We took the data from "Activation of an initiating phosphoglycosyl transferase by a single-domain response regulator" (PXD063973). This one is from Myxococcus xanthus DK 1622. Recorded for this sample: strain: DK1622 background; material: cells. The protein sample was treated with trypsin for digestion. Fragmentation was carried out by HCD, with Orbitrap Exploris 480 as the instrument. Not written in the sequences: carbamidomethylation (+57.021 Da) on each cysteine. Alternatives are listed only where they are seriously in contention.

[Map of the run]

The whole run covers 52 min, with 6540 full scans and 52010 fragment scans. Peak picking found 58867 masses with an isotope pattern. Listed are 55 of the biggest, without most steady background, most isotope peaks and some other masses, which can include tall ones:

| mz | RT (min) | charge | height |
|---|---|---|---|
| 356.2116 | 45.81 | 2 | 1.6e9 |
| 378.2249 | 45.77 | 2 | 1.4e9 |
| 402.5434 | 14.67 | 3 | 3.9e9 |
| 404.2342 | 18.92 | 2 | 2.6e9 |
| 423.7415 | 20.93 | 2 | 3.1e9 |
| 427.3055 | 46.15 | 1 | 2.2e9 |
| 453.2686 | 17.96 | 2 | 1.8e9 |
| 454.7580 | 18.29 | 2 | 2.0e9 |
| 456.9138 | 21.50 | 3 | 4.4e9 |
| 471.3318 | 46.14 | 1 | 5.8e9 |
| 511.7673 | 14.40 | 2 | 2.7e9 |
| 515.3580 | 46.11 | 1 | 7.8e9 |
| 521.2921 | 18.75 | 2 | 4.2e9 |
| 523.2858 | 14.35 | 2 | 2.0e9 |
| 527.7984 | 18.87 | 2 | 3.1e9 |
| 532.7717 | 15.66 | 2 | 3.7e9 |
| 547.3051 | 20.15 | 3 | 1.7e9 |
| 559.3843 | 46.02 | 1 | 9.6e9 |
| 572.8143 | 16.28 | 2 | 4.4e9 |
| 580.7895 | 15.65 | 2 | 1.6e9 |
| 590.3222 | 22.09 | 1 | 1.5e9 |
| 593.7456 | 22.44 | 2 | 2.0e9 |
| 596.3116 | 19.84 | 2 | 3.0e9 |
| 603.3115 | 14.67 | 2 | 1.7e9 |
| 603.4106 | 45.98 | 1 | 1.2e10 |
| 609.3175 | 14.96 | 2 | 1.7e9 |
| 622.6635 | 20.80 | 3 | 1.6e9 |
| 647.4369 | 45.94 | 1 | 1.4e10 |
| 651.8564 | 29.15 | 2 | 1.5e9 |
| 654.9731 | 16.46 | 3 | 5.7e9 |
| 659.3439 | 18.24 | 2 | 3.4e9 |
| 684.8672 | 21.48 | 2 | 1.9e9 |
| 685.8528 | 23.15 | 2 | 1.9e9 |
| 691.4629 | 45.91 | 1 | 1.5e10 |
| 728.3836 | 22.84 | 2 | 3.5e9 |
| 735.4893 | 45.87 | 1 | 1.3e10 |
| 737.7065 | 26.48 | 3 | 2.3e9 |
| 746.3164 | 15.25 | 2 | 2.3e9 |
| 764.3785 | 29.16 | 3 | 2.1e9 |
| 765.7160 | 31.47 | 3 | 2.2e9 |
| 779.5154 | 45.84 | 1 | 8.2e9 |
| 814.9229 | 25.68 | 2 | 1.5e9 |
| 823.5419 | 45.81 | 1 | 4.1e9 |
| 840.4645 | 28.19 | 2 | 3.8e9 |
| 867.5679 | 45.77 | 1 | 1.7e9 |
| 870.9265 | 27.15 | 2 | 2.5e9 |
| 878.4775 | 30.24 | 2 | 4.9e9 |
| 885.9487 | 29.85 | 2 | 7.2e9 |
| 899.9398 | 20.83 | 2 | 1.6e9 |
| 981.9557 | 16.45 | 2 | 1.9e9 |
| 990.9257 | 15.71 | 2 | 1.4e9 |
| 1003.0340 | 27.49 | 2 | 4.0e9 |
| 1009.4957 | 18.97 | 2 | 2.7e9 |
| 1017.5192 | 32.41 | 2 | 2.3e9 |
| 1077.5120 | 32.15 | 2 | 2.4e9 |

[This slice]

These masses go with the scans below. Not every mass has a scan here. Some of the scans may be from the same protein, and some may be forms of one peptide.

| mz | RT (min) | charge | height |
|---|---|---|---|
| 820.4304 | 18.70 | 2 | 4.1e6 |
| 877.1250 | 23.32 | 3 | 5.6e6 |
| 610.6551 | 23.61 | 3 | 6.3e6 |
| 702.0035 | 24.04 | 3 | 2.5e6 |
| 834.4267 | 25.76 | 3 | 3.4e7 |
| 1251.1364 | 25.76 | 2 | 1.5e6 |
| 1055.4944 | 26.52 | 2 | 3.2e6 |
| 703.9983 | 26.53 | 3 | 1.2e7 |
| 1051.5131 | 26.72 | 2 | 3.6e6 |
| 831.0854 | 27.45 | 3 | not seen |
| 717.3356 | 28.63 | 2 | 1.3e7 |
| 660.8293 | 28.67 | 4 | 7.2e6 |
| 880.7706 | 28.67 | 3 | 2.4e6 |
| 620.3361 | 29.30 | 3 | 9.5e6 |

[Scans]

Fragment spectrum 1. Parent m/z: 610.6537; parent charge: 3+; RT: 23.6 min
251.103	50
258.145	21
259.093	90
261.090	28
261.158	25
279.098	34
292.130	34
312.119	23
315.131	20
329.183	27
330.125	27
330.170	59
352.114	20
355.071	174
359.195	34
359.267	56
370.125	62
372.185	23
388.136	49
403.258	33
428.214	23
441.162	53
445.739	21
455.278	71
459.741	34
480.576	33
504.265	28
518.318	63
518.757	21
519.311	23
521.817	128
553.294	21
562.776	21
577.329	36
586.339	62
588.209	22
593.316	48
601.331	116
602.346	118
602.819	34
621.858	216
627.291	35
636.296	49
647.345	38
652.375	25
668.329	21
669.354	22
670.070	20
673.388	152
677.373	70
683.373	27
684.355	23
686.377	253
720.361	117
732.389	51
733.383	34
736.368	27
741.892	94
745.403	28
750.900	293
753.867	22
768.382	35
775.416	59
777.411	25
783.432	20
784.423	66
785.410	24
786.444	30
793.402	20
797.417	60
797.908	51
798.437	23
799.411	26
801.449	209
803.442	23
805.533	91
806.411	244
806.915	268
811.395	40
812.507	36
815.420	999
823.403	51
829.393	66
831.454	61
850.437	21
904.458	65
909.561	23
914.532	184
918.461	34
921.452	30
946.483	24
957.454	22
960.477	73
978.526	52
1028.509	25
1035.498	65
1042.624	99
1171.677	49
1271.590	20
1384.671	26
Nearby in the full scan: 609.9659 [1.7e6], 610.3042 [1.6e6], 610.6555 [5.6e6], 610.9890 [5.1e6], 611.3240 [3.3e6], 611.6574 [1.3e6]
First choice: SIEEEAEKIQANELVK
Conf.: 99%
Lower-ranked matches: none
Peak labels:
mz,ion
258.145,EK internal
259.093,EE internal
315.131,ANE internal
329.183,AEK internal
330.170,b3
359.267,y3
370.125,EEE-18 internal
388.136,EEE internal
428.214,ANEL internal
521.817,y9^2
577.329,y10-18^2
586.339,y10^2
602.346,y5
621.858,y11^2
673.388,y6
677.373,y12-18^2
686.377,y12^2
741.892,y13-18^2
750.900,y13^2
783.432,y7-18
784.423,y7-17
801.449,y7
806.411,y14-18^2
806.915,y14-17^2
815.420,y14^2
914.532,y8
1042.624,y9
1171.677,y10

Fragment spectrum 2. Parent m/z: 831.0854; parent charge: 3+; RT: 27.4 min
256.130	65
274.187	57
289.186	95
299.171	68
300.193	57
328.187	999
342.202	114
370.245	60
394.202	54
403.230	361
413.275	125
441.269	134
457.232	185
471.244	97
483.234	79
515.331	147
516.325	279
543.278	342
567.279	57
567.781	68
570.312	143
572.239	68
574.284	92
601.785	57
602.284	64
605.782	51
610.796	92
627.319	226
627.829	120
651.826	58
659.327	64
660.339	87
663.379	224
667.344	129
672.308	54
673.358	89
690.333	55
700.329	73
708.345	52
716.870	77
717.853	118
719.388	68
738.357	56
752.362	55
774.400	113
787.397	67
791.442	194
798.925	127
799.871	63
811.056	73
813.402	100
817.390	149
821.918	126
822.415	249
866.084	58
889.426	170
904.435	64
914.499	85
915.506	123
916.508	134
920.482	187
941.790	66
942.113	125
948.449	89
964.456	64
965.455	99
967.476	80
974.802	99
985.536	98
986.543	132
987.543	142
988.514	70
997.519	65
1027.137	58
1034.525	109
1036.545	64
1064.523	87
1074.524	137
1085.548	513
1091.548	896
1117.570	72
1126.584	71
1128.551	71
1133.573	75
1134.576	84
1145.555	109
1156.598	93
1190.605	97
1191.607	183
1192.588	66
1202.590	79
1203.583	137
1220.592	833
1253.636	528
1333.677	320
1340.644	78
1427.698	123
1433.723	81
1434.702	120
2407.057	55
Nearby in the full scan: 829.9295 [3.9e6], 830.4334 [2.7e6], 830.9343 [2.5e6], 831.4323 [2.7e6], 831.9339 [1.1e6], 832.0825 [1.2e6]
First choice: QFKMEMGLVSSPAPVSEVGSGPEK
Conf.: 90%
Lower-ranked matches: none
Peak labels:
mz,ion
256.130,SPA internal
300.193,LVS internal
483.234,b8^2
543.278,y11^2
567.279,b10-18^2
567.781,b10-18^2 iso1
574.284,y6
610.796,b11-18^2
627.319,y13^2
659.327,b12-18^2
673.358,y7
752.362,b14^2
889.426,y9
965.455,b8
1064.523,b9
1085.548,y11
1156.598,y12
1220.592,b11-18
1253.636,y13
1427.698,y15
Further peaks fit a co-eluting peptide: LLDQGM(ox)AGDNIGALVR/2 at m/z 829.93, with y2 274.187, b3 342.202, y5 515.331, y9 914.499, y10 985.536

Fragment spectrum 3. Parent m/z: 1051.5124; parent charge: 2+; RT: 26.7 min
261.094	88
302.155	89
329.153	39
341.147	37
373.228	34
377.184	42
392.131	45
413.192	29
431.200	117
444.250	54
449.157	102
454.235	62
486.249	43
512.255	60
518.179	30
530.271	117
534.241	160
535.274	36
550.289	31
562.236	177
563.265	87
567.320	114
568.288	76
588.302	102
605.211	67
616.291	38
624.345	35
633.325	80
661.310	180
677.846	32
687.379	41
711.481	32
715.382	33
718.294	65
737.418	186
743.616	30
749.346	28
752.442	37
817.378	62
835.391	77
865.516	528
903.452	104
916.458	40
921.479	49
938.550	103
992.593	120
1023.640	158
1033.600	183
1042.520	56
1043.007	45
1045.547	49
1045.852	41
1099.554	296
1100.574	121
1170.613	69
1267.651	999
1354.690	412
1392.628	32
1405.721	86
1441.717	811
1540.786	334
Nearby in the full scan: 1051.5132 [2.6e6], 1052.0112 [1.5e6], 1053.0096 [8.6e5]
First choice: MEMGLVSSPAPVSEVGSGPE(me)K
Conf.: 65%
Lower-ranked matches: MEMGLVSSPAPVSEVGSGPEK(me), probability 20%
Peak labels (top candidate):
mz,ion
261.094,b2
302.155,MGL internal
392.131,b3
431.200,EMGL internal
444.250,y4
449.157,b4
534.241,a5
550.289,y11^2
562.236,b5
588.302,y6
661.310,b6
677.846,y14^2
687.379,y7
817.378,b8-18
903.452,y9
921.479,y19^2
1042.520,precursor-18^2
1043.007,precursor-17^2
1099.554,y11
1170.613,y12
1267.651,y13
1354.690,y14
1441.717,y15
1540.786,y16

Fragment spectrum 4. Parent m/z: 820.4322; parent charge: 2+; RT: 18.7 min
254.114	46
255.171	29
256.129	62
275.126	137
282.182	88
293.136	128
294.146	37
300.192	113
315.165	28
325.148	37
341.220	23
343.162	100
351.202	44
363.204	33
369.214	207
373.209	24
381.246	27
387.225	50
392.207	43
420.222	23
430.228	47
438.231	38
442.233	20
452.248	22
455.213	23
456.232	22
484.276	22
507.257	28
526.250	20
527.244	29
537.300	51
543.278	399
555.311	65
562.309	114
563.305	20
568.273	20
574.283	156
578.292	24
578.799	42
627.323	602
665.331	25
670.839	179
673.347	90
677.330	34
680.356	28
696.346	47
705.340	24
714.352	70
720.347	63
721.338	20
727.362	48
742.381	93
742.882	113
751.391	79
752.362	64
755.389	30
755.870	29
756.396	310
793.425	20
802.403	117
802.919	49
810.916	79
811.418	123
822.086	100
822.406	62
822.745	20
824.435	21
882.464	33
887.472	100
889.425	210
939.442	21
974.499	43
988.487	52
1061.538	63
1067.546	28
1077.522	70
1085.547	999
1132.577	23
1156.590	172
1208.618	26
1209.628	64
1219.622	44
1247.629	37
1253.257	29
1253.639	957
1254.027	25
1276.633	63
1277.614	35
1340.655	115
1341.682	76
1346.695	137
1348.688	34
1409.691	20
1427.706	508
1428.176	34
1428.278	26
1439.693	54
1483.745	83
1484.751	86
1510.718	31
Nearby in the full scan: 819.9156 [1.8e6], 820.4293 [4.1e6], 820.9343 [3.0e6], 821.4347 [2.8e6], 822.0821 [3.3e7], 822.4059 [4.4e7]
Against scan 2, this peptide measures about 851.38 Da lighter. Recurring here: scan 2's y7, y9, y11, y11^2, y12, y13, y13^2 and y15.
First choice: LVSSPAPVSEVGSGPEK
Conf.: 99%
Lower-ranked matches: none
Peak labels:
mz,ion
256.129,SPA internal
282.182,b3-18
300.192,b3
343.162,SSPA internal
369.214,b4-18
373.209,y3
387.225,b4
430.228,y4
452.248,PAPVS internal
484.276,b5
537.300,b6-18
543.278,y11^2
555.311,b6
574.283,y6
578.799,y12^2
627.323,y13^2
670.839,y14^2
673.347,y7
705.340,y15-18^2
714.352,y15^2
755.389,y16-17^2
802.403,y8
811.418,precursor-18^2
889.425,y9
988.487,y10
1067.546,y11-18
1085.547,y11
1156.590,y12
1253.639,y13
1340.655,y14
1346.695,b15-18
1409.691,y15-18
1427.706,y15

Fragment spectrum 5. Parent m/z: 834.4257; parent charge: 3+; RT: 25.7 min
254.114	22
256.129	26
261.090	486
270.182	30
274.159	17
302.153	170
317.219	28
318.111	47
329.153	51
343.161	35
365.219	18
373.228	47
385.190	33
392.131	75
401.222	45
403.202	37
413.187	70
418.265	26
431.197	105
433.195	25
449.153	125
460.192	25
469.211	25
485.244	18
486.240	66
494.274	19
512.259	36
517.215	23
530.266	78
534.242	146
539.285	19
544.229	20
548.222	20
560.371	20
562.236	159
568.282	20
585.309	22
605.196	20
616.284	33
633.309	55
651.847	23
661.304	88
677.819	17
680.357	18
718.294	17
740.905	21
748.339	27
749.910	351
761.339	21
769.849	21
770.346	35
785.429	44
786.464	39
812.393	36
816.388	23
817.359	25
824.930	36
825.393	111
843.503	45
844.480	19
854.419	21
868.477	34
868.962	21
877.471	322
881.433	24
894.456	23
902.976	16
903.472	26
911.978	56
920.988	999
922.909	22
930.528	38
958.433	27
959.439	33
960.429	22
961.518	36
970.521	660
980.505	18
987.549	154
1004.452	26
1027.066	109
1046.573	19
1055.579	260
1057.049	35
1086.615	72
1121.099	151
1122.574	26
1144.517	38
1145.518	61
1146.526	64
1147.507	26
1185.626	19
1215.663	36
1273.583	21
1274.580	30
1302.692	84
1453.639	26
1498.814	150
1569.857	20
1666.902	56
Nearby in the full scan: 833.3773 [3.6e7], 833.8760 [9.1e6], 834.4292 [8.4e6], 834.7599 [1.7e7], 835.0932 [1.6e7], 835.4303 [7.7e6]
First choice: MEMGLVSSPAPVSEVGSGPEK(me)TIGK
Conf.: 85%
Lower-ranked matches: MEMGLVSSPAPVSEVGSGPE(me)KTIGK, probability 5%
Peak labels (top candidate):
mz,ion
256.129,SPA internal
261.090,b2
270.182,GLV internal
302.153,MGL internal
317.219,y3
318.111,EMG internal
343.161,SSPA internal
365.219,PAPV internal
392.131,b3
401.222,MGLV internal
418.265,y4
431.197,EMGL internal
449.153,b4
494.274,y10^2
534.242,a5
544.229,b5-18
560.371,y5
562.236,b5
633.309,a6
651.847,y13^2
661.304,b6
740.905,y15-18^2
748.339,b7
749.910,y15^2
785.429,y16^2
817.359,b8-18
843.503,y8
868.962,y18-17^2
877.471,y18^2
911.978,y19-18^2
920.988,y19^2
930.528,y9
961.518,y20-18^2
970.521,y20^2
987.549,y10
1027.066,y21^2
1046.573,y22-18^2
1055.579,y22^2
1086.615,y11
1121.099,y23^2
1185.626,y24^2
1215.663,y12
1302.692,y13
1498.814,y15
1569.857,y16
1666.902,y17

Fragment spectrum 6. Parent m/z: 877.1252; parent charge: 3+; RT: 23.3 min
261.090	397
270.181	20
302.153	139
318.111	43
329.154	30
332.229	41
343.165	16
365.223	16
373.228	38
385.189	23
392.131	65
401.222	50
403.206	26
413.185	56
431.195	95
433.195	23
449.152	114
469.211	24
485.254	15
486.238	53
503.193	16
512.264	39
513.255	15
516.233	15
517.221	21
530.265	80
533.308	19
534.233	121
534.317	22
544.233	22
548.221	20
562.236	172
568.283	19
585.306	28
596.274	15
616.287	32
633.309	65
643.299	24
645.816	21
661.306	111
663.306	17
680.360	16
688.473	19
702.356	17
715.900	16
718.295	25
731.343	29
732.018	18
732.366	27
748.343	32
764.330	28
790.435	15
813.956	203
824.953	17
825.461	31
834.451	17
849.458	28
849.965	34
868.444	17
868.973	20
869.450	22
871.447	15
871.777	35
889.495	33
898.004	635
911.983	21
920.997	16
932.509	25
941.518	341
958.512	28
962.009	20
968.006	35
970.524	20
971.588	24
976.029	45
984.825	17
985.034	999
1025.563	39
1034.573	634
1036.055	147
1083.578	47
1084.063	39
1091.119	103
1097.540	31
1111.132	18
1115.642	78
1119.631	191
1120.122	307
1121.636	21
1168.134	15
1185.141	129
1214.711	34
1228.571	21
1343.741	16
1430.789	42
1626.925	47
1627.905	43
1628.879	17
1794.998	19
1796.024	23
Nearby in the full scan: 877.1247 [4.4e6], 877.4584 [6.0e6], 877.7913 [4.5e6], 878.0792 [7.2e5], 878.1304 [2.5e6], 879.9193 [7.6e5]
Against scan 5, the neutral mass is about 128.10 Da heavier. The peaks in common include scan 5's b2, b3, b4, b5, b6 and b7. Shifted by that mass: scan 5's y5 to 688.473 (y6 here), y8 to 971.588 (y9 here), y10 to 1115.642 (y11 here), y11 to 1214.711 (y12 here), y12 to 1343.741 (y13 here).
First choice: MEMGLVSSPAPVSEVGSGPEK(me)TIGKK
Conf.: 75%
Lower-ranked matches: MEMGLVSSPAPVSEVGSGPEKTIGK(me)K, probability 5%
Peak labels (top candidate):
mz,ion
261.090,b2
270.181,GLV internal
302.153,MGL internal
318.111,EMG internal
332.229,y3
392.131,b3
401.222,MGLV internal
431.195,EMGL internal
449.152,b4
562.236,b5
633.309,a6
643.299,b6-18
661.306,b6
688.473,y6
715.900,y14^2
748.343,b7
790.435,y24^3
813.956,y16^2
871.447,precursor-17^3
871.777,precursor-17^3 iso1
889.495,y18-17^2
898.004,y18^2
932.509,y19-18^2
941.518,y19^2
971.588,y9
976.029,y20-18^2
985.034,y20^2
1025.563,y21-18^2
1034.573,y21^2
1091.119,y22^2
1115.642,y11
1119.631,y23^2
1185.141,y24^2
1214.711,y12
1343.741,y13
1430.789,y14
1794.998,y18

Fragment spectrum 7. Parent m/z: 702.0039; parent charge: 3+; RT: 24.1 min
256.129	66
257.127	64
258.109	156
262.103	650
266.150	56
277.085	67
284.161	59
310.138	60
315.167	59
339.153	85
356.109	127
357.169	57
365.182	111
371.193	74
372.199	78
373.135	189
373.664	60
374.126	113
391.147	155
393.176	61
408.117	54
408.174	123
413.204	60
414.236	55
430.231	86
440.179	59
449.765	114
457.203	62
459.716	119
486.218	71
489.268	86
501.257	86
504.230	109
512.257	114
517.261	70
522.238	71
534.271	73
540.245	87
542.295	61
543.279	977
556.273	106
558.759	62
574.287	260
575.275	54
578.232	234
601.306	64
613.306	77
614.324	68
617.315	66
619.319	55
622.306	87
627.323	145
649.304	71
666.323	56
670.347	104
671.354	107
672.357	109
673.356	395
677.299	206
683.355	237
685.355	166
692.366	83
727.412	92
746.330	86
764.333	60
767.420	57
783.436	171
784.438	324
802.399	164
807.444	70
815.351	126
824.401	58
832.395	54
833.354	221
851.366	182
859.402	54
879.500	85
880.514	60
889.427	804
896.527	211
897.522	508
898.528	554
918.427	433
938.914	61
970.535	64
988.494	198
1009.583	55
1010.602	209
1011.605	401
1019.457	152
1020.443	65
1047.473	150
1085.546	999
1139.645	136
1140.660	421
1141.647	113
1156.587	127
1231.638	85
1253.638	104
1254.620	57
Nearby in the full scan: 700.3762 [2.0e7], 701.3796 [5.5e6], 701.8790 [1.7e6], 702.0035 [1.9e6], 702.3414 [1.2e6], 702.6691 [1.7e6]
Relative to scan 2, this peptide measures about 387.24 Da lighter. Shared peaks include that scan's y6, y7, y9, y11, y11^2, y12, y13 and y13^2.
First choice: M(ox)EMGLVSSPAPVSEVGSGPEK
Conf.: 60%
Lower-ranked matches: MEM(ox)GLVSSPAPVSEVGSGPEK, probability 40%
Peak labels (top candidate):
mz,ion
256.129,SPA internal
266.150,PAP internal
277.085,b2
284.161,PVS internal
371.193,VSSP internal
413.204,y4-17
430.231,y4
517.261,y5
534.271,y11-18^2
543.279,y11^2
556.273,y6-18
574.287,y6
578.232,b5
613.306,b6-64
627.323,y13^2
649.304,a6
673.356,y7
677.299,b6
746.330,b7-18
764.333,b7
802.399,y8
833.354,b8-18
851.366,b8
889.427,y9
988.494,y10
1019.457,b10
1085.546,y11
1156.587,y12
1253.638,y13

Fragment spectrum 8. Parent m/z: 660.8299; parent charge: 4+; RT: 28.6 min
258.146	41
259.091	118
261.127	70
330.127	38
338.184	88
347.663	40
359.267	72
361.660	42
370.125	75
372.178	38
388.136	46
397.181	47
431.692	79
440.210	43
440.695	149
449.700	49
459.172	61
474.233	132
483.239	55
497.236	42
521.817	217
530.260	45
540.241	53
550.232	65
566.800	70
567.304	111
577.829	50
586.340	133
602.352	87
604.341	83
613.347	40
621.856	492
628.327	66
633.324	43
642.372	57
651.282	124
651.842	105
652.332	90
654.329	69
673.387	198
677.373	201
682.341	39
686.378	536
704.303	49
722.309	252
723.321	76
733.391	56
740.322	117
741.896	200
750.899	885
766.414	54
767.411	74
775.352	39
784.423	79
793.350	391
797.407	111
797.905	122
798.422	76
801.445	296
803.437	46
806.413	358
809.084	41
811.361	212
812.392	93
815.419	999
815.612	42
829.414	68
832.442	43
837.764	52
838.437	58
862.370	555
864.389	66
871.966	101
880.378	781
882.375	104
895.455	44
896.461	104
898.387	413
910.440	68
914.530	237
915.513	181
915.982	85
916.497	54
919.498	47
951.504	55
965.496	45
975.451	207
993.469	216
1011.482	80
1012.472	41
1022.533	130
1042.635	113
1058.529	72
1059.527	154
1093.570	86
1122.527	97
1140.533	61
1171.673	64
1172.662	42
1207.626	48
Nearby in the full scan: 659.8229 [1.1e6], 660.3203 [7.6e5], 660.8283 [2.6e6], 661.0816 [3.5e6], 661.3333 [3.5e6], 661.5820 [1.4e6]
Compared with scan 1, the neutral mass is about 810.35 Da heavier. Recurring here: that scan's y9, y9^2, y10, y10^2, y11^2, y12^2, y13^2 and y14^2. Moved by the same mass: scan 1's b3 to 1140.533 (b11 here).
First choice: ESVDHTAASIEEEAEKIQANELVK
Conf.: 99%
Lower-ranked matches: none
Peak labels:
mz,ion
258.146,EK internal
259.091,EE internal
359.267,y3
361.660,b7-18^2
370.125,EEE-18 internal
372.178,IEE internal
388.136,EEE internal
397.181,b8-18^2
440.695,b9-18^2
449.700,b9^2
459.172,EEEA internal
497.236,b10-18^2
521.817,y9^2
550.232,b5-18
577.829,y10-17^2
586.340,y10^2
602.352,y5
613.347,y11-17^2
621.856,y11^2
651.282,b6-18
673.387,y6
677.373,y12-18^2
686.378,y12^2
722.309,b7-18
740.322,b7
741.896,y13-18^2
750.899,y13^2
784.423,y7-17
793.350,b8-18
801.445,y7
806.413,y14-18^2
811.361,b8
815.419,y14^2
837.764,y23^3
871.966,y15^2
880.378,b9-18
898.387,b9
914.530,y8
975.451,b18-18^2
993.469,b10-18
1011.482,b10
1042.635,y9
1122.527,b11-18
1140.533,b11
1171.673,y10

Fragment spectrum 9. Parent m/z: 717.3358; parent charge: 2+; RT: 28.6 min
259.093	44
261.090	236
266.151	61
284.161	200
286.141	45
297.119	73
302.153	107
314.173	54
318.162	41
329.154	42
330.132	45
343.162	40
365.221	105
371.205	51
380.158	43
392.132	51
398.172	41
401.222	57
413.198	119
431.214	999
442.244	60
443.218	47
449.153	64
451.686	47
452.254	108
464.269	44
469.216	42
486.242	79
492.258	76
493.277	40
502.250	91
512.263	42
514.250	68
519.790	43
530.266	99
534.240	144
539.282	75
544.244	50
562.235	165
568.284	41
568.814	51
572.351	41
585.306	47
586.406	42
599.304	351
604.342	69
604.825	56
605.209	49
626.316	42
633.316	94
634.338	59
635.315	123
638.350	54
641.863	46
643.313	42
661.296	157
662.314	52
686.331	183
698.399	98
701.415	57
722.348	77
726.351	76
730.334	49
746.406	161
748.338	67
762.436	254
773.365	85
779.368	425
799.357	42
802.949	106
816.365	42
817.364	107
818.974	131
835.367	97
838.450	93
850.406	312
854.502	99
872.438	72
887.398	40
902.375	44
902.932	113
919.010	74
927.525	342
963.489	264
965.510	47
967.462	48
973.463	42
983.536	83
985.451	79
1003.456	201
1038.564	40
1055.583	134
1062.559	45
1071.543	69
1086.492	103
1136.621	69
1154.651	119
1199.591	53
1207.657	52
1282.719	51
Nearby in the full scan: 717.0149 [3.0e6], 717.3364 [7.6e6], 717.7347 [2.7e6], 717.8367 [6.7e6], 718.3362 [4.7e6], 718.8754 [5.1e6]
Against scan 5, the neutral mass is about 1067.60 Da lighter. Recurring here: scan 5's b2, b3, b4, b5, b6 and b7. Shifted by that mass: scan 5's y15 to 431.214 (y4 here), y16 to 502.250 (y5 here), y17 to 599.304 (y6 here).
First choice: MEMGLVSSPAPVSE
Conf.: 99%
Lower-ranked matches: none
Peak labels:
mz,ion
261.090,b2
266.151,PAP internal
284.161,PVS internal
302.153,MGL internal
343.162,SSPA internal
365.221,PAPV internal
392.132,b3
401.222,MGLV internal
413.198,y4-18
431.214,y4
449.153,b4
502.250,y5
534.240,a5
562.235,b5
599.304,y6
661.296,b6
686.331,y7
730.334,b7-18
748.338,b7
773.365,y8
817.364,b8-18
835.367,b8
872.438,y9
985.451,b10-18
1003.456,b10
1199.591,b12

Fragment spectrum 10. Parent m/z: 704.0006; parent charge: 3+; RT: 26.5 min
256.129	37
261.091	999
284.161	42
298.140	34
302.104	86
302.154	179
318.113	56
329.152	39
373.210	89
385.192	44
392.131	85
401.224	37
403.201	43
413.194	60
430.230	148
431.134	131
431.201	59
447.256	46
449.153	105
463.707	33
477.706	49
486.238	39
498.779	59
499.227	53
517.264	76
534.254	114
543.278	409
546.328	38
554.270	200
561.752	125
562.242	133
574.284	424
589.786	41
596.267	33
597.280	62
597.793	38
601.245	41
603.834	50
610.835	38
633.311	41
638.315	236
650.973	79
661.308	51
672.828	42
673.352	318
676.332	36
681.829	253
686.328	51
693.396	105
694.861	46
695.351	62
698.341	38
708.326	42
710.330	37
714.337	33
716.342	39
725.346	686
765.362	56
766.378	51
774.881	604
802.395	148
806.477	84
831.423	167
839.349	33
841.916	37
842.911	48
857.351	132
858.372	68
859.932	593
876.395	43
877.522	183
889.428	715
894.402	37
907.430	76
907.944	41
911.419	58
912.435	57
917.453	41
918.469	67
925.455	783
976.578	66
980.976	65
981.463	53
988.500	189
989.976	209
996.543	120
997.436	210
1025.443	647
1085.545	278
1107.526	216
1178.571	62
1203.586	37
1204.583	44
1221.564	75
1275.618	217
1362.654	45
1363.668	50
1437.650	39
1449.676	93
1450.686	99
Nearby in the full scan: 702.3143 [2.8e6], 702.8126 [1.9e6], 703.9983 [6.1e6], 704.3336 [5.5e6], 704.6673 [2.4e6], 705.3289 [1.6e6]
First choice: unidentified

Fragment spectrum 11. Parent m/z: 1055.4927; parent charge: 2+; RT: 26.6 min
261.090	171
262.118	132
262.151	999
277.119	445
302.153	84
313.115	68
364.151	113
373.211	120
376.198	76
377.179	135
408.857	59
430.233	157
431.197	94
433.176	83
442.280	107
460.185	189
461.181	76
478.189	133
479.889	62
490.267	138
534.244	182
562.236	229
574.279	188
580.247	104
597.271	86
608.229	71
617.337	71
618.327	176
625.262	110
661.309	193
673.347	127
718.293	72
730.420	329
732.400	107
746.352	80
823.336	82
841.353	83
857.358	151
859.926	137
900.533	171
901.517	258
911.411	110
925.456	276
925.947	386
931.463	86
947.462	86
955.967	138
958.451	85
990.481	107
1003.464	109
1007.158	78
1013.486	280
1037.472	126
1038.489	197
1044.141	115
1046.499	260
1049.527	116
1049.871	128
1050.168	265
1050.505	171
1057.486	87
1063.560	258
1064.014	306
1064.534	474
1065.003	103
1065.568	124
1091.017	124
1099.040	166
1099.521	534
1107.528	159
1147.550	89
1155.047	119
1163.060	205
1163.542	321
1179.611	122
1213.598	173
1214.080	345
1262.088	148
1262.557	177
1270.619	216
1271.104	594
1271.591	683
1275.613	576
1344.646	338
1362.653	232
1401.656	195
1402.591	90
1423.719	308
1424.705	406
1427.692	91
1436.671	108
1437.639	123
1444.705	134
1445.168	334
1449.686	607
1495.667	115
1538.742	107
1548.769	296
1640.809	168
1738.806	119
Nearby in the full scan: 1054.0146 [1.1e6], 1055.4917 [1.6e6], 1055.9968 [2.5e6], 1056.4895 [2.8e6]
Compared with scan 4, the neutral mass is about 470.12 Da heavier. Recurring here: that scan's y3, y4, y6 and y7.
First choice: MEMGLVSSPAPVSEVGSGPEK with a sodium ion in place of a proton (+21.982 Da) (unlocalised)
Conf.: 90%
Lower-ranked matches: none
Peak labels:
mz,ion
261.090,b2
302.153,MGL internal
373.211,y3
430.233,y4
431.197,EMGL internal
534.244,a5
562.236,b5
574.279,y6
661.309,b6
673.347,y7
859.926,y18^2
911.411,y9
925.456,y19^2
1003.464,b10
1046.499,precursor-18^2
1107.528,y11
1275.613,y13
1344.646,y14-18
1362.653,y14
1437.639,b14
1449.686,y15
1548.769,y16

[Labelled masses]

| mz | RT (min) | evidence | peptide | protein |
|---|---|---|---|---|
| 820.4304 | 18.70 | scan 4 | LVSSPAPVSEVGSGPEK | PspA/IM30 family protein (Q1D0I2) |
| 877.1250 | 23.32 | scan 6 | MEMGLVSSPAPVSEVGSGPEK(me)TIGKK (site uncertain) | PspA/IM30 family protein (Q1D0I2) |
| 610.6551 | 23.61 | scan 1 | SIEEEAEKIQANELVK | PspA/IM30 family protein (Q1D0I2) |
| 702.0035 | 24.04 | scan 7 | M(ox)EMGLVSSPAPVSEVGSGPEK (site uncertain) | PspA/IM30 family protein (Q1D0I2) |
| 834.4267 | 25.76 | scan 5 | MEMGLVSSPAPVSEVGSGPEK(me)TIGK (site uncertain) | PspA/IM30 family protein (Q1D0I2) |
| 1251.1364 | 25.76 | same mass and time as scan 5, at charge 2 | MEMGLVSSPAPVSEVGSGPEK(me)TIGK (site uncertain) | PspA/IM30 family protein (Q1D0I2) |
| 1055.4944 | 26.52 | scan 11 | MEMGLVSSPAPVSEVGSGPEK + a sodium ion in place of a proton (+21.982 Da) (site open) | PspA/IM30 family protein (Q1D0I2) |
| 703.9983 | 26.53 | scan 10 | no label | - |
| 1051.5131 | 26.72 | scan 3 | MEMGLVSSPAPVSEVGSGPE(me)K (site uncertain) | PspA/IM30 family protein (Q1D0I2) |
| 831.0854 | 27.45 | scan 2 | QFKMEMGLVSSPAPVSEVGSGPEK | PspA/IM30 family protein (Q1D0I2) |
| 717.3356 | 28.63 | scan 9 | MEMGLVSSPAPVSE | PspA/IM30 family protein (Q1D0I2) |
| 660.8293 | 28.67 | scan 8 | ESVDHTAASIEEEAEKIQANELVK | PspA/IM30 family protein (Q1D0I2) |
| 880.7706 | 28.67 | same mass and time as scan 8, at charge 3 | ESVDHTAASIEEEAEKIQANELVK | PspA/IM30 family protein (Q1D0I2) |
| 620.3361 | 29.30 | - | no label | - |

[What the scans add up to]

- Scans 1, 2, 3, 4, 5, 6, 7, 8, 9 and 11: 8 peptides of PspA/IM30 family protein (MXAN_5703, Q1D0I2). These scans cover residues 189-241 of its 245 residues.